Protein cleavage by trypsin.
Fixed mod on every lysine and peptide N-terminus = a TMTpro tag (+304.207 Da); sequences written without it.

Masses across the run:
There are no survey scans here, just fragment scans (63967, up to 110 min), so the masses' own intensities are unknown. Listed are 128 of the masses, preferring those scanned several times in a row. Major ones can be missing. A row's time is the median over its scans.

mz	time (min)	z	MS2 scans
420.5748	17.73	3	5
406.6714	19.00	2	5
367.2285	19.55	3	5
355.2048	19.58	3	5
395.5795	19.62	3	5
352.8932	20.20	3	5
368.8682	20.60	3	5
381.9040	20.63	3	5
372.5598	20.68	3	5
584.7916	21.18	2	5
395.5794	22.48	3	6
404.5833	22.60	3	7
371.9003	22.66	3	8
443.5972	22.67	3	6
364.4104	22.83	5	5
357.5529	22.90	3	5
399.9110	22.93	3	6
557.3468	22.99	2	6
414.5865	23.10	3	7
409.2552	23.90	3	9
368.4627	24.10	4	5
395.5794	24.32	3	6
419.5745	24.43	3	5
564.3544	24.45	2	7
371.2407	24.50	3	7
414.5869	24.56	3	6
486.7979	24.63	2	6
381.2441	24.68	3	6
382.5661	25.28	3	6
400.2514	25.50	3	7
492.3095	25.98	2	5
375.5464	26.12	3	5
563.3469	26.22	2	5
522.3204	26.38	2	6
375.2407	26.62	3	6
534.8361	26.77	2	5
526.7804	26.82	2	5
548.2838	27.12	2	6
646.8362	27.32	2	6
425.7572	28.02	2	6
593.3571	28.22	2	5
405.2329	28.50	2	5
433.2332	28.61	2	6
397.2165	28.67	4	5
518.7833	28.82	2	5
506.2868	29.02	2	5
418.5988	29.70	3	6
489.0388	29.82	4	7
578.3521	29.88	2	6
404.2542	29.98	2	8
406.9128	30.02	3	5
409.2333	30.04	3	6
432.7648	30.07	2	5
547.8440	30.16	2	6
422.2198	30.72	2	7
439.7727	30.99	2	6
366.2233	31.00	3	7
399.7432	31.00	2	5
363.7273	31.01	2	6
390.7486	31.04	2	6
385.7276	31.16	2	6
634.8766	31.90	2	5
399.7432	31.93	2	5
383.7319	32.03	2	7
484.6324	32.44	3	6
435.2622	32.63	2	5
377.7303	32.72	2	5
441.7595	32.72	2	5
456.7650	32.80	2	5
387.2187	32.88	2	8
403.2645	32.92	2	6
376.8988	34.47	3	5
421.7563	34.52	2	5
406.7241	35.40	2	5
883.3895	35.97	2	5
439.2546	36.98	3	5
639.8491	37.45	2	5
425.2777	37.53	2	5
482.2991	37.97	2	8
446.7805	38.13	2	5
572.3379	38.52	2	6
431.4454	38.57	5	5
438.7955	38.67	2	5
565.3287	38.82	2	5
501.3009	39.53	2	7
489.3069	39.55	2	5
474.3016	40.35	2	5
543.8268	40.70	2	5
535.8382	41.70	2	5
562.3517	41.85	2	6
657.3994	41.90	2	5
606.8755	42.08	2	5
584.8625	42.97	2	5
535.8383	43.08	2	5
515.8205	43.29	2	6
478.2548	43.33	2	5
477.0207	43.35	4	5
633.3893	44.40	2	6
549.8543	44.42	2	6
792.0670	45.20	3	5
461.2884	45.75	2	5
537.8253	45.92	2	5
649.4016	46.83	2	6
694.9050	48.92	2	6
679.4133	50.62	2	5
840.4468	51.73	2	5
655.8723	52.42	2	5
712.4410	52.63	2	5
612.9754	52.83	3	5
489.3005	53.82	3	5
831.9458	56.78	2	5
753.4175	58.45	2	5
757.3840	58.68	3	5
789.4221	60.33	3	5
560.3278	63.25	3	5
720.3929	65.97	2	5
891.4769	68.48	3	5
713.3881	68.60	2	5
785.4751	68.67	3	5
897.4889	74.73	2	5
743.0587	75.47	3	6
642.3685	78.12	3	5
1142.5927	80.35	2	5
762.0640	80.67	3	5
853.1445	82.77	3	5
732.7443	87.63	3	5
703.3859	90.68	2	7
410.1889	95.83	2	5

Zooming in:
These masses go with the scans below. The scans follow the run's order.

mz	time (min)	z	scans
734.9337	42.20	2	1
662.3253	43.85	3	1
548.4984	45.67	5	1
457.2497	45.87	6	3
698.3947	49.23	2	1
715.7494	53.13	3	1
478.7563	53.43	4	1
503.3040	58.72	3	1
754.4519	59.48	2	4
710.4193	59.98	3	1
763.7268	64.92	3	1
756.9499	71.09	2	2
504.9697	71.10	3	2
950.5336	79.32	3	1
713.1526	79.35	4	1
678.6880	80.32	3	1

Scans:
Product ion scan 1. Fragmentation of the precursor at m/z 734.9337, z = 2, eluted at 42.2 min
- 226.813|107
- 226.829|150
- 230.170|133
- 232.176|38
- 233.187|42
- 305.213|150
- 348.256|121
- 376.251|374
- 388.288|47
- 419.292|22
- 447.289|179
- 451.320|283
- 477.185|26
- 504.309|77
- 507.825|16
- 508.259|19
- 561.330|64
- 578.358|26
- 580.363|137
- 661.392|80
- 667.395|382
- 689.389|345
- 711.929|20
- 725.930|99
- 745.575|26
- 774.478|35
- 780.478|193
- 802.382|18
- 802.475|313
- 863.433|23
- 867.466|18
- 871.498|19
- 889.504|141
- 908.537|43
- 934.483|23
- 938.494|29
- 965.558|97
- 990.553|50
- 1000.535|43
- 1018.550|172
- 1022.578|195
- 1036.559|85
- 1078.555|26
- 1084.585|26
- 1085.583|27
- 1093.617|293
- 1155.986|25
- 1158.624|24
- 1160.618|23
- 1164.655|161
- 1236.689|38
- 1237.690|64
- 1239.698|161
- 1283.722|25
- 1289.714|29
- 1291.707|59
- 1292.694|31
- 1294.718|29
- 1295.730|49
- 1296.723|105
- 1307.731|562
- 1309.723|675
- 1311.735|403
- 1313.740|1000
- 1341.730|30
Match: AAGGQLSEK, probability 99%
Ions assigned: 451.320 is y(1); 580.363 is y(2); 667.395 is y(3); 780.478 is y(4); 908.537 is y(5); 965.558 is y(6); 1022.578 is y(7); 1093.617 is y(8); 376.251 is b(1); 447.289 is b(2); 504.309 is b(3); 561.330 is b(4); 689.389 is b(5); 802.475 is b(6); 889.504 is b(7); 1018.550 is b(8); 871.498 is b(7)-18; 1000.535 is b(8)-18; 348.256 is a(1); 419.292 is a(2); 661.392 is a(5); 774.478 is a(6); 990.553 is a(8); 725.930 is precursor-18^2; 305.213 is tag ion

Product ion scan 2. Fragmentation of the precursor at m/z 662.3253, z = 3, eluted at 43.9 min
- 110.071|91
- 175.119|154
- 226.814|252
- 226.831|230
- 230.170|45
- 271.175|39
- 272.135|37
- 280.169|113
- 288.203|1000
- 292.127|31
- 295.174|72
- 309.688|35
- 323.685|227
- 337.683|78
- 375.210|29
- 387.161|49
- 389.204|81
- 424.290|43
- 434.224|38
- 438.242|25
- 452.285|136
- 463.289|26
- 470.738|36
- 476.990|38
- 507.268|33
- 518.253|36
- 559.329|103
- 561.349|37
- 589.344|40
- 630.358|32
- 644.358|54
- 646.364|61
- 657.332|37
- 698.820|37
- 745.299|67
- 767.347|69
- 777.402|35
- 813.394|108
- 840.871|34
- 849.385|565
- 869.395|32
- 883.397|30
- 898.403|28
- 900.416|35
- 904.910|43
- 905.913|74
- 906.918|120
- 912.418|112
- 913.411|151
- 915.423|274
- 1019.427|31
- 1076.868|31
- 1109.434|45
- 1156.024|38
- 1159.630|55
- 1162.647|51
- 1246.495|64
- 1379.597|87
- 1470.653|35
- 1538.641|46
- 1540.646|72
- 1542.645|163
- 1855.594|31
Match: FHGMYQQDDRDIR, probability 99%
Ions assigned: 175.119 is y(1); 288.203 is y(2); 559.329 is y(4); 280.169 is y(4)^2; 337.683 is y(5)^2; 698.820 is y(11)^2; 767.347 is y(12)^2; 452.285 is b(1); 589.344 is b(2); 295.174 is b(2)^2; 646.364 is b(3); 323.685 is b(3)^2; 777.402 is b(4); 389.204 is b(4)^2; 470.738 is b(5)^2; 849.385 is b(11)^2; 271.175 is y(2)-17; 657.332 is y(5)-17; 900.416 is y(7)-17; 1379.597 is y(11)-17; 840.871 is b(11)-17^2; 424.290 is a(1); 561.349 is a(2); 272.135 is internal-DR; 292.127 is internal-YQ; 387.161 is internal-DDR; 110.071 is immonium H

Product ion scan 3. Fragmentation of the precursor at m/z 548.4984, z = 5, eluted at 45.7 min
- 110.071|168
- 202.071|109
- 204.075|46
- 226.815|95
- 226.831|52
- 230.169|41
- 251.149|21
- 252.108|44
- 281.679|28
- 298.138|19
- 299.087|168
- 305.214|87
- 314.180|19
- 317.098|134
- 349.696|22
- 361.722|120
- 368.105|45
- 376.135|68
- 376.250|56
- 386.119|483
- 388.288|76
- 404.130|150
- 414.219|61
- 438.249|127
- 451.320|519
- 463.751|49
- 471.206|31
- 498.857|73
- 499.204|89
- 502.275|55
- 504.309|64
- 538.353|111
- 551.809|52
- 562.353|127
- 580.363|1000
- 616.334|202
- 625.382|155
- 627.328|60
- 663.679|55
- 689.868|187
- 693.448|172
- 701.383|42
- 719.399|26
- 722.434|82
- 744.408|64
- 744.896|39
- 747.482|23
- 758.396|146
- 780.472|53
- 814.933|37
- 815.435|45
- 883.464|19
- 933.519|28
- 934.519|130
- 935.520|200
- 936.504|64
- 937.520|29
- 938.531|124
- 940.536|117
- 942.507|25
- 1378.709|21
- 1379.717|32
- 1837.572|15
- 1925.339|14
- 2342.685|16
Match: IREGDQVEFHLHNHPSSK, probability 99%
Ions assigned: 451.320 is y(1); 538.353 is y(2); 625.382 is y(3); 722.434 is y(4); 361.722 is y(4)^2; 438.249 is b(5)^2; 502.275 is b(6)^2; 551.809 is b(7)^2; 616.334 is b(8)^2; 689.868 is b(9)^2; 758.396 is b(10)^2; 814.933 is b(11)^2; 883.464 is b(12)^2; 627.328 is b(13)^3; 110.071 is immonium H; 305.214 is tag ion; 815.435 is b(11)^2 13C

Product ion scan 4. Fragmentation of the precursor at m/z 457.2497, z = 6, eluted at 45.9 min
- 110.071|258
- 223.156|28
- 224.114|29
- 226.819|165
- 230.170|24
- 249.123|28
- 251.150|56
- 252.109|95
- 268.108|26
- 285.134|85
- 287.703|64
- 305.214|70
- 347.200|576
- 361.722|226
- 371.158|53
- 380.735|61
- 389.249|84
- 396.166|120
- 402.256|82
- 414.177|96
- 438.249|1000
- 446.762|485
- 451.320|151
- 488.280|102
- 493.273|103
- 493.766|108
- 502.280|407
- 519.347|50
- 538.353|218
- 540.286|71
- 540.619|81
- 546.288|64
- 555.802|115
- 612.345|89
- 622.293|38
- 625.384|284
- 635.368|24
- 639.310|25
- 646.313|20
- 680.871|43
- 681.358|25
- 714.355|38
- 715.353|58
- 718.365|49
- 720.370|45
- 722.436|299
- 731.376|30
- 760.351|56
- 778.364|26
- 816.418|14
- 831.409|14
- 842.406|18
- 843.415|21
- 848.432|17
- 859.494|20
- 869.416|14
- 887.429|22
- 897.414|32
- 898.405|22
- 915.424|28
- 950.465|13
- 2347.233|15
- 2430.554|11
Same neutral mass as scan 3, in a different charge state and at about the same time. The peaks in common include scan 3's b(5)^2, b(6)^2, y(1), y(2), y(3), y(4) and y(4)^2.
Match: IREGDQVEFHLHNHPSSK, probability 99%
Ions assigned: 451.320 is y(1); 538.353 is y(2); 625.384 is y(3); 722.436 is y(4); 361.722 is y(4)^2; 859.494 is y(5); 555.802 is y(7)^2; 612.345 is y(8)^2; 680.871 is y(9)^2; 546.288 is y(11)^3; 287.703 is b(2)^2; 380.735 is b(4)^2; 438.249 is b(5)^2; 502.280 is b(6)^2; 493.273 is b(6)-18^2; 493.766 is b(6)-17^2; 681.358 is b(9)-17^2; 223.156 is internal-HL-28; 224.114 is internal-HN-28; 251.150 is internal-HL; 252.109 is internal-HN; 285.134 is internal-FH; 396.166 is internal-EFH-18; 414.177 is internal-EFH; 110.071 is immonium H; 305.214 is tag ion

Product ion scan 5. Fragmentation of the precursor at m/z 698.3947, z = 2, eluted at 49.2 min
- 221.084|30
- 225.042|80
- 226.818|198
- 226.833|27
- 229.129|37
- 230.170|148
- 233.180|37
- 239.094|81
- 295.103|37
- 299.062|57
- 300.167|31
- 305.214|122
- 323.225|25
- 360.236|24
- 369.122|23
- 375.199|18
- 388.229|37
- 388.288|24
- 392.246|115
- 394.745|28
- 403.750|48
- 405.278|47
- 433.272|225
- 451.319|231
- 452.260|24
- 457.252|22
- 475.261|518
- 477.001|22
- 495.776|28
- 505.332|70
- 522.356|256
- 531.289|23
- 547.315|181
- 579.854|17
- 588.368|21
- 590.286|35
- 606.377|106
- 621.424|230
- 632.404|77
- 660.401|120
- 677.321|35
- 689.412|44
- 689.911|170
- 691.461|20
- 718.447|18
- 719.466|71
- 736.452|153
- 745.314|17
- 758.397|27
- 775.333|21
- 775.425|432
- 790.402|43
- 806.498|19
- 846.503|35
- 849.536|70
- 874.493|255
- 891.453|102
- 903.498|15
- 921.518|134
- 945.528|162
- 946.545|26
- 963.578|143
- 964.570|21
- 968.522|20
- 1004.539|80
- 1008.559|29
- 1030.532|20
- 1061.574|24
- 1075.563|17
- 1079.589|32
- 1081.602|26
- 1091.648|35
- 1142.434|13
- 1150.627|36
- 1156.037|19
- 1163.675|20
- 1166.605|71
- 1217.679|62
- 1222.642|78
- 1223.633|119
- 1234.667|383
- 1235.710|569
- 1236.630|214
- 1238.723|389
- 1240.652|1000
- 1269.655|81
Match: SITLSDSAAAR, probability 99%
Ions assigned: 388.229 is y(4); 475.261 is y(5); 590.286 is y(6); 677.321 is y(7); 790.402 is y(8); 891.453 is y(9); 1004.539 is y(10); 392.246 is b(1); 505.332 is b(2); 606.377 is b(3); 719.466 is b(4); 806.498 is b(5); 921.518 is b(6); 1008.559 is b(7); 1079.589 is b(8); 1150.627 is b(9); 229.129 is y(2)-17; 300.167 is y(3)-17; 457.252 is y(5)-18; 588.368 is b(3)-18; 903.498 is b(6)-18; 1061.574 is b(8)-18; 305.214 is tag ion
Another precursor seems to contribute: QNLDVAK (2+, m/z 698.43): 451.319 is y(1); 522.356 is y(2); 547.315 is b(2); 621.424 is y(3); 660.401 is b(3); 736.452 is y(4); 775.425 is b(4); 849.536 is y(5); 874.493 is b(5); 945.528 is b(6); 963.578 is y(6)

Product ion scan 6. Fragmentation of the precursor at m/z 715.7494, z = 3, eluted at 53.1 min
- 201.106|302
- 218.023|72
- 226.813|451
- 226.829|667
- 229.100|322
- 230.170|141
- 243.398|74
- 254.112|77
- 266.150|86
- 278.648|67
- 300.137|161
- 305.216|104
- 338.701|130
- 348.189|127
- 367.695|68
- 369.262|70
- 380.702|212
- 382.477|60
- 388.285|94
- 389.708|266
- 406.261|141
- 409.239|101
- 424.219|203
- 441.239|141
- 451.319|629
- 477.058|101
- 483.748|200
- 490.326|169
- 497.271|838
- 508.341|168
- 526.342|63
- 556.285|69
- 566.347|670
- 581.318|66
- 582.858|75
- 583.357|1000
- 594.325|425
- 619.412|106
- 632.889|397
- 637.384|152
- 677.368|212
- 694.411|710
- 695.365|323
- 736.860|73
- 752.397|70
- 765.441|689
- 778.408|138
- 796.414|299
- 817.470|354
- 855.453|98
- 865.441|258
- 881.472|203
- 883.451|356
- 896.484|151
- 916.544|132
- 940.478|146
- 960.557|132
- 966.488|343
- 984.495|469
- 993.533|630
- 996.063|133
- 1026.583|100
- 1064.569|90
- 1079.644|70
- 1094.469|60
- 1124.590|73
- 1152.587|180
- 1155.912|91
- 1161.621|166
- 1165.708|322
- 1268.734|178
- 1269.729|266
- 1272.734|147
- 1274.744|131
Match: KIEADVPM(+15.99)EGK, probability 99%
Ions assigned: 451.319 is y(1); 508.341 is y(2); 637.384 is y(3); 881.472 is y(5); 441.239 is y(5)^2; 369.262 is b(1)^2; 490.326 is b(3)^2; 1165.708 is b(5); 583.357 is b(5)^2; 632.889 is b(6)^2; 817.470 is y(5)-64; 409.239 is y(5)-64^2; 916.544 is y(6)-64; 305.216 is tag ion

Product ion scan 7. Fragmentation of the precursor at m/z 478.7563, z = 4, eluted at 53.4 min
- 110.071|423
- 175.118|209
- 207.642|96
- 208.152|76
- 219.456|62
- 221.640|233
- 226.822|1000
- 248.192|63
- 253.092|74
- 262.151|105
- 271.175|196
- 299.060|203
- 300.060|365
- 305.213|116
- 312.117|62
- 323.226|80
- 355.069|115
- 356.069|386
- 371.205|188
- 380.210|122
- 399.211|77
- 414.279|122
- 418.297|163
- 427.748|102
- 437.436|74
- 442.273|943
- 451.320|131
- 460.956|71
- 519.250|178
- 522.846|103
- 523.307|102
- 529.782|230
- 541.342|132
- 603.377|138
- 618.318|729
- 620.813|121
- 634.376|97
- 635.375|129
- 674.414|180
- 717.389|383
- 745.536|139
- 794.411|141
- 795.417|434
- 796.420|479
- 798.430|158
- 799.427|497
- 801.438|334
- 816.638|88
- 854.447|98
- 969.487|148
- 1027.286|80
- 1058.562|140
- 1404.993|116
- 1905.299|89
Match: HVMSIADHVVQESR, probability 99%
Ions assigned: 175.118 is y(1); 262.151 is y(2); 519.250 is y(4); 618.318 is y(5); 717.389 is y(6); 854.447 is y(7); 620.813 is y(11)^2; 442.273 is b(1); 221.640 is b(1)^2; 541.342 is b(2); 271.175 is b(2)^2; 380.210 is b(4)^2; 1058.562 is b(7); 529.782 is b(7)^2; 399.211 is b(8)^3; 371.205 is b(4)-18^2; 427.748 is b(5)-18^2; 414.279 is a(1); 253.092 is internal-DH; 110.071 is immonium H; 305.213 is tag ion

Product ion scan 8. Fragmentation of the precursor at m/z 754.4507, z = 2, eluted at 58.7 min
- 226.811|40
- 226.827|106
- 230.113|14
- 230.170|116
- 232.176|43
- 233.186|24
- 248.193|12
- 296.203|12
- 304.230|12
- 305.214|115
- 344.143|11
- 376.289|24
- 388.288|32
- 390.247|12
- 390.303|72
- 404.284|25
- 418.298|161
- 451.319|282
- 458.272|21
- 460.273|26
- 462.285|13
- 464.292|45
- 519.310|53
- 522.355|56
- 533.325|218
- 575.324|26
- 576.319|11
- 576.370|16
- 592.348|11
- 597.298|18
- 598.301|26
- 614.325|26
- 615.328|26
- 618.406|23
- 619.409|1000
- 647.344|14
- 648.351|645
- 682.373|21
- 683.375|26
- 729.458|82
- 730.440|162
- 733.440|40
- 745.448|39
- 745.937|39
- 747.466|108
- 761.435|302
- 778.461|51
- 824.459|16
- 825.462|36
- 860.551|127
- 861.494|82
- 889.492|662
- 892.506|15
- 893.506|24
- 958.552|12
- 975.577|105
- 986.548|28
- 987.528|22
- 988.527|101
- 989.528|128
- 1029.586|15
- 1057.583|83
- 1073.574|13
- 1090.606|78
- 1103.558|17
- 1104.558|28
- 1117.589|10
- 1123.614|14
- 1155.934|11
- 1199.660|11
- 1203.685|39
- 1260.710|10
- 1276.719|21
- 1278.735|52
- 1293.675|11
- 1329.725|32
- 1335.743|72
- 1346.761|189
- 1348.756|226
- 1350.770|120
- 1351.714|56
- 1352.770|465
Match: LDDIQPAK, probability 99%
Ions assigned: 451.319 is y(1); 522.355 is y(2); 619.409 is y(3); 747.466 is y(4); 860.551 is y(5); 975.577 is y(6); 1090.606 is y(7); 418.298 is b(1); 533.325 is b(2); 648.351 is b(3); 761.435 is b(4); 889.492 is b(5); 986.548 is b(6); 1057.583 is b(7); 729.458 is y(4)-18; 730.440 is y(4)-17; 958.552 is y(6)-17; 1073.574 is y(7)-17; 390.303 is a(1); 733.440 is a(4); 861.494 is a(5); 1029.586 is a(7); 745.448 is precursor-18^2; 745.937 is precursor-17^2; 344.143 is internal-DDI; 305.214 is tag ion

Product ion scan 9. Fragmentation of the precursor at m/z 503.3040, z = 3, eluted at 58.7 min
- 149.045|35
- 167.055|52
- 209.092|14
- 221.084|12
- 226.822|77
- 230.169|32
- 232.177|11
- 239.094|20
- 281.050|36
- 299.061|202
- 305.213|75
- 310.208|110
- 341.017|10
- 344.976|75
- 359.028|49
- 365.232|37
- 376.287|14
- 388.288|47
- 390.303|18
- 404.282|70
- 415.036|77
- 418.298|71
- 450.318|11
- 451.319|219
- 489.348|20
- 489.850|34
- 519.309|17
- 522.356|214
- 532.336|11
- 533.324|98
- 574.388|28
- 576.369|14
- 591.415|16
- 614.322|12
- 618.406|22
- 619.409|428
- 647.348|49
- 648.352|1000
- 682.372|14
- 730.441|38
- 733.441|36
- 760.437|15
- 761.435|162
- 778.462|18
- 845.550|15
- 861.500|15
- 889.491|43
The same neutral mass as scan 8, at another charge and at about the same time. The peaks in common include that scan's b(1), b(2), b(3), b(4), b(5), y(1), y(2) and y(3).
Match: LDDIQPAK, probability 99%
Ions assigned: 451.319 is y(1); 522.356 is y(2); 619.409 is y(3); 310.208 is y(3)^2; 418.298 is b(1); 533.324 is b(2); 648.352 is b(3); 761.435 is b(4); 889.491 is b(5); 730.441 is y(4)-17; 390.303 is a(1); 733.441 is a(4); 861.500 is a(5); 305.213 is tag ion

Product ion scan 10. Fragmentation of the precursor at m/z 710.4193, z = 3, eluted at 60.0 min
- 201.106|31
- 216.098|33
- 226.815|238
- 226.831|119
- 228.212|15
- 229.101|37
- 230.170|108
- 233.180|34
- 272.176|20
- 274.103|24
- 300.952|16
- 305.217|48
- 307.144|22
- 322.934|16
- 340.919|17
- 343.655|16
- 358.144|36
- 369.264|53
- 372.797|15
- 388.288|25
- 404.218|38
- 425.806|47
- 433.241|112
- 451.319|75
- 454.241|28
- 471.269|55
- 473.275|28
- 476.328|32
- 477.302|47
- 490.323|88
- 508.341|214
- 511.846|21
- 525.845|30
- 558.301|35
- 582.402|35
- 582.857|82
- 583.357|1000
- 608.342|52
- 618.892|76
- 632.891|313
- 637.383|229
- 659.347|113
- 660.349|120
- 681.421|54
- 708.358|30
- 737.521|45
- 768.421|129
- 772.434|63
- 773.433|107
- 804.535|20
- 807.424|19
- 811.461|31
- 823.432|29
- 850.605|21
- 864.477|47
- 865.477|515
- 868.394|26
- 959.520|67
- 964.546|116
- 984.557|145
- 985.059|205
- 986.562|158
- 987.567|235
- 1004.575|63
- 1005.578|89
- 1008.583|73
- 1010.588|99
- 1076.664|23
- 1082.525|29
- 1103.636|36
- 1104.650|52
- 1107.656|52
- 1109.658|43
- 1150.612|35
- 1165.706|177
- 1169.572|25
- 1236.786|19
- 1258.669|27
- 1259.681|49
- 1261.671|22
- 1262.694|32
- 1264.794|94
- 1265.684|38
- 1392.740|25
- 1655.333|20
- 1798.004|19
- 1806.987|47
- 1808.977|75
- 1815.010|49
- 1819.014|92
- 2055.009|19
Relative to scan 6, this peptide measures about 15.99 Da lighter. Recurring here: that scan's b(1)^2, b(3)^2, b(5), b(5)^2, b(6)^2, y(1), y(2) and y(3). Shifted by that mass, divided by the ion's charge: scan 6's y(5) to 865.477, y(5)^2 to 433.241.
Match: KIEADVPMEGK, probability 99%
Ions assigned: 451.319 is y(1); 508.341 is y(2); 637.383 is y(3); 768.421 is y(4); 865.477 is y(5); 433.241 is y(5)^2; 964.546 is y(6); 1150.612 is y(8); 1392.740 is y(10); 737.521 is b(1); 369.264 is b(1)^2; 850.605 is b(2); 425.806 is b(2)^2; 490.323 is b(3)^2; 525.845 is b(4)^2; 1165.706 is b(5); 583.357 is b(5)^2; 1264.794 is b(6); 632.891 is b(6)^2; 681.421 is b(7)^2; 811.461 is b(9)^2; 1236.786 is a(6); 201.106 is internal-PM-28; 229.101 is internal-PM; 358.144 is internal-PME; 305.217 is tag ion
Another precursor seems to contribute: TAMASGESQWITSPQAR (3+, m/z 709.03): 471.269 is y(4); 477.302 is b(2); 558.301 is y(5); 608.342 is b(3); 659.347 is y(6); 772.434 is y(7); 823.432 is b(6)

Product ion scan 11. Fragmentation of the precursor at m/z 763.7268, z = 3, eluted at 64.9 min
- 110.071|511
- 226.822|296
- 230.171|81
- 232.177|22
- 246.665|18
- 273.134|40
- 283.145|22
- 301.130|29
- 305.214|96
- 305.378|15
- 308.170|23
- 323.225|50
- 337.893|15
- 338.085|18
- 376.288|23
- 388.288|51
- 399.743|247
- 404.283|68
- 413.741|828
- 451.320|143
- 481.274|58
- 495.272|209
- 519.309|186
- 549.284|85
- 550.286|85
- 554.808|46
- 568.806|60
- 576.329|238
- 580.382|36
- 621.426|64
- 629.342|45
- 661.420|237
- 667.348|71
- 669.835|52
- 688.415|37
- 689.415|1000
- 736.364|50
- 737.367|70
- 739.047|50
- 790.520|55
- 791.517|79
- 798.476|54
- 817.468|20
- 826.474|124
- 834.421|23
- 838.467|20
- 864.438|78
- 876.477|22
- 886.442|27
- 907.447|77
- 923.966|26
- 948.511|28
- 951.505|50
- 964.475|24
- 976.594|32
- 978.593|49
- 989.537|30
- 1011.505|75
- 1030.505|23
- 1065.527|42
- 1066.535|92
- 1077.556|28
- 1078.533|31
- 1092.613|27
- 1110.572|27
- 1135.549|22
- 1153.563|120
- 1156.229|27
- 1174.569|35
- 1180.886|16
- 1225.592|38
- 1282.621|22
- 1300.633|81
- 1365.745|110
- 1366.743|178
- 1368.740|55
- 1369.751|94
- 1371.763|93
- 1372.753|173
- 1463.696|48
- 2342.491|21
Match: VDGLHYFSDNKDVDG, probability 99%
Ions assigned: 951.505 is y(6); 1066.535 is y(7); 1153.563 is y(8); 1300.633 is y(9); 1463.696 is y(10); 404.283 is b(1); 519.309 is b(2); 576.329 is b(3); 689.415 is b(4); 826.474 is b(5); 413.741 is b(5)^2; 989.537 is b(6); 495.272 is b(6)^2; 568.806 is b(7)^2; 669.835 is b(9)^2; 1135.549 is y(8)-18; 1282.621 is y(9)-18; 376.288 is a(1); 661.420 is a(4); 798.476 is a(5); 273.134 is internal-HY-28; 301.130 is internal-HY; 308.170 is internal-GLH; 110.071 is immonium H; 305.214 is tag ion

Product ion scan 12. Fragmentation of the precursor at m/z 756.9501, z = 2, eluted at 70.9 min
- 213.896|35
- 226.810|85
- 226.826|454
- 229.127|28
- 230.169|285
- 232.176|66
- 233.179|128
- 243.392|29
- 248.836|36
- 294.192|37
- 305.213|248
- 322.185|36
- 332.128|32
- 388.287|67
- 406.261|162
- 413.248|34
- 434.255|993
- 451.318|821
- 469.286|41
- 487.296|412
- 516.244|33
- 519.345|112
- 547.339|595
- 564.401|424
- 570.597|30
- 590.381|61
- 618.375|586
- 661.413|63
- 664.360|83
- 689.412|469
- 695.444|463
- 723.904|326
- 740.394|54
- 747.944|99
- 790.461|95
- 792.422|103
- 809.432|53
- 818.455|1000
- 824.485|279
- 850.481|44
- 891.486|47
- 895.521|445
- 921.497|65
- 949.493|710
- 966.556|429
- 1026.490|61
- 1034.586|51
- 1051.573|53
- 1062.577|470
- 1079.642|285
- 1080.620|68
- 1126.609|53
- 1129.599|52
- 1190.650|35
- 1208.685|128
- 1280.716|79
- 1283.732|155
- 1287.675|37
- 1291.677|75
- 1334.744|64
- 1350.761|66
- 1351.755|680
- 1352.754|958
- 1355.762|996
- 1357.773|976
Match: EIAAEMLK, probability 99%
Ions assigned: 451.318 is y(1); 564.401 is y(2); 695.444 is y(3); 824.485 is y(4); 895.521 is y(5); 966.556 is y(6); 1079.642 is y(7); 434.255 is b(1); 547.339 is b(2); 618.375 is b(3); 689.412 is b(4); 818.455 is b(5); 949.493 is b(6); 1062.577 is b(7); 406.261 is a(1); 519.345 is a(2); 590.381 is a(3); 661.413 is a(4); 790.461 is a(5); 921.497 is a(6); 1034.586 is a(7); 747.944 is precursor-18^2; 332.128 is internal-AEM; 305.213 is tag ion

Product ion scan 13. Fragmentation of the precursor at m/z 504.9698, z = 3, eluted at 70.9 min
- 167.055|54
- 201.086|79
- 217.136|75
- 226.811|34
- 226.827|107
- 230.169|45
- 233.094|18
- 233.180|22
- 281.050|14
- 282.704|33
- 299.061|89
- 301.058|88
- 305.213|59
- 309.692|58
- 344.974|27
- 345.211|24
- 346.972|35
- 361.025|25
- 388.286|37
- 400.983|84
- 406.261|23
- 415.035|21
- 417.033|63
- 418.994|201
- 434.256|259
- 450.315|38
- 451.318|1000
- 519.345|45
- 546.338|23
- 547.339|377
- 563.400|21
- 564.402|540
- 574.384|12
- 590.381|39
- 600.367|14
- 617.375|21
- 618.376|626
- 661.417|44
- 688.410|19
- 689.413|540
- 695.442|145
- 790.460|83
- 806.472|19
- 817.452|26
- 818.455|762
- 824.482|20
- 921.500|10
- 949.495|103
The same neutral mass as scan 12, at another charge and at about the same time. Shared peaks include that scan's b(3), b(4), b(5), b(6), y(1), y(2), y(3) and y(4).
Match: EIAAEMLK, probability 99%
Ions assigned: 451.318 is y(1); 564.402 is y(2); 282.704 is y(2)^2; 695.442 is y(3); 824.482 is y(4); 434.256 is b(1); 547.339 is b(2); 618.376 is b(3); 689.413 is b(4); 818.455 is b(5); 949.495 is b(6); 806.472 is y(4)-18; 600.367 is b(3)-18; 406.261 is a(1); 519.345 is a(2); 590.381 is a(3); 661.417 is a(4); 790.460 is a(5); 921.500 is a(6); 201.086 is internal-AE; 305.213 is tag ion

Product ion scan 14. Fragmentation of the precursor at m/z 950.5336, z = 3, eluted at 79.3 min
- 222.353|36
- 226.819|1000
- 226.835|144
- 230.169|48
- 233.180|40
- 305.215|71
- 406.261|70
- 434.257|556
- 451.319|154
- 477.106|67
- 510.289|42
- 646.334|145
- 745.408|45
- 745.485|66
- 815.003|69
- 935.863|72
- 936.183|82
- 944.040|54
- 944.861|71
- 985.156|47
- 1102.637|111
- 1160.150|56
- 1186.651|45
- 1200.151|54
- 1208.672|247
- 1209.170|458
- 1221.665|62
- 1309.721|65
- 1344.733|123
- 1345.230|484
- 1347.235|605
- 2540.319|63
Match: EPDFGIEEVVIRPTPVTTNK, probability 90%
Ions assigned: 451.319 is y(1); 815.003 is y(12)^2; 944.040 is y(14)^2; 1102.637 is y(17)^2; 1160.150 is y(18)^2; 1208.672 is y(19)^2; 434.257 is b(1); 646.334 is b(3); 1200.151 is b(19)^2; 406.261 is a(1); 944.861 is precursor-17^3; 305.215 is tag ion; 1209.170 is y(19)^2 13C

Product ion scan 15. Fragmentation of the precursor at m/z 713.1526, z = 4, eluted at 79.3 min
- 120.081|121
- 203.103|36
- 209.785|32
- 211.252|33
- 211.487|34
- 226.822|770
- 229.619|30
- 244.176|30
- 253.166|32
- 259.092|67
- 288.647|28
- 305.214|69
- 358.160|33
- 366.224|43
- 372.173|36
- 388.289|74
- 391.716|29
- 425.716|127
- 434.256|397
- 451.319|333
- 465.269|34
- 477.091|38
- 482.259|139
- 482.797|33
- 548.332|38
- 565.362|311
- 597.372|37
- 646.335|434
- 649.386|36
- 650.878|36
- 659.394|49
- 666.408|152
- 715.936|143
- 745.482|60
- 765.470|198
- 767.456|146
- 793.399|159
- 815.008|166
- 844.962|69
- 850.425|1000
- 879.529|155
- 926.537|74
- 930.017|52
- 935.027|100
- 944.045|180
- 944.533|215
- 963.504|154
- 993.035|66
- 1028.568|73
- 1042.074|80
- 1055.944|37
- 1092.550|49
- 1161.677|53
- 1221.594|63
Same neutral mass as scan 14, at another charge and at about the same time. Shared peaks include scan 14's b(1), b(3), y(1), y(12)^2 and y(14)^2.
Match: EPDFGIEEVVIRPTPVTTNK, probability 99%
Ions assigned: 451.319 is y(1); 565.362 is y(2); 666.408 is y(3); 767.456 is y(4); 1161.677 is y(8); 659.394 is y(9)^2; 715.936 is y(10)^2; 765.470 is y(11)^2; 815.008 is y(12)^2; 879.529 is y(13)^2; 944.045 is y(14)^2; 434.256 is b(1); 646.335 is b(3); 793.399 is b(4); 850.425 is b(5); 963.504 is b(6); 1092.550 is b(7); 1221.594 is b(8); 844.962 is b(12)^2; 1042.074 is b(16)^2; 548.332 is y(2)-17; 649.386 is y(3)-17; 650.878 is y(9)-17^2; 203.103 is internal-TT; 259.092 is internal-EE; 358.160 is internal-EEV; 372.173 is internal-IEE; 120.081 is immonium F; 305.214 is tag ion

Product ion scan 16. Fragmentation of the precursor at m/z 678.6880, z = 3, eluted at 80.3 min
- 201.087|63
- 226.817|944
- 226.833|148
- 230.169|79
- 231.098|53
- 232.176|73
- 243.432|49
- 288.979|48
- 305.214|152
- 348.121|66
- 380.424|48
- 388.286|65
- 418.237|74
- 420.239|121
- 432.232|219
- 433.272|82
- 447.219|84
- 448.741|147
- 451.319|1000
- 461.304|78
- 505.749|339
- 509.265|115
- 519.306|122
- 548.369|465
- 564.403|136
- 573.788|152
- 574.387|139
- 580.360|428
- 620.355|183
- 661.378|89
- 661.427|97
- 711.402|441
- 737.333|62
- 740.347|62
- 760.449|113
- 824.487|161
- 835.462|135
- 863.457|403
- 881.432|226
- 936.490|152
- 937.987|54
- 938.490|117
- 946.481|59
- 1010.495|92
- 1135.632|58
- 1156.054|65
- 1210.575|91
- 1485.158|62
Match: DVTGWM(+15.99)AELMEK, probability 99%
Ions assigned: 451.319 is y(1); 580.360 is y(2); 711.402 is y(3); 824.487 is y(4); 420.239 is b(1); 519.306 is b(2); 620.355 is b(3); 863.457 is b(5); 1010.495 is b(6); 1210.575 is b(8); 936.490 is y(5)-17; 835.462 is a(5); 348.121 is internal-M(+15.99)AE; 305.214 is tag ion

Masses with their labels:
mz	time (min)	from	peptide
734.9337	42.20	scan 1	AAGGQLSEK
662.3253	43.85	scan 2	FHGMYQQDDRDIR
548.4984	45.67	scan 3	IREGDQVEFHLHNHPSSK
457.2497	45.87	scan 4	IREGDQVEFHLHNHPSSK
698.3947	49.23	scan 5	SITLSDSAAAR
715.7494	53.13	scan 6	KIEADVPM(+15.99)EGK
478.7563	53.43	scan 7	HVMSIADHVVQESR
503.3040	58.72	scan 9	LDDIQPAK
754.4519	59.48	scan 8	LDDIQPAK
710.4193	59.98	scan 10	KIEADVPMEGK
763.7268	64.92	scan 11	VDGLHYFSDNKDVDG
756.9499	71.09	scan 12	EIAAEMLK
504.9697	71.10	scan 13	EIAAEMLK
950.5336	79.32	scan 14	EPDFGIEEVVIRPTPVTTNK
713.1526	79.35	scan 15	EPDFGIEEVVIRPTPVTTNK
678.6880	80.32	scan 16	DVTGWM(+15.99)AELMEK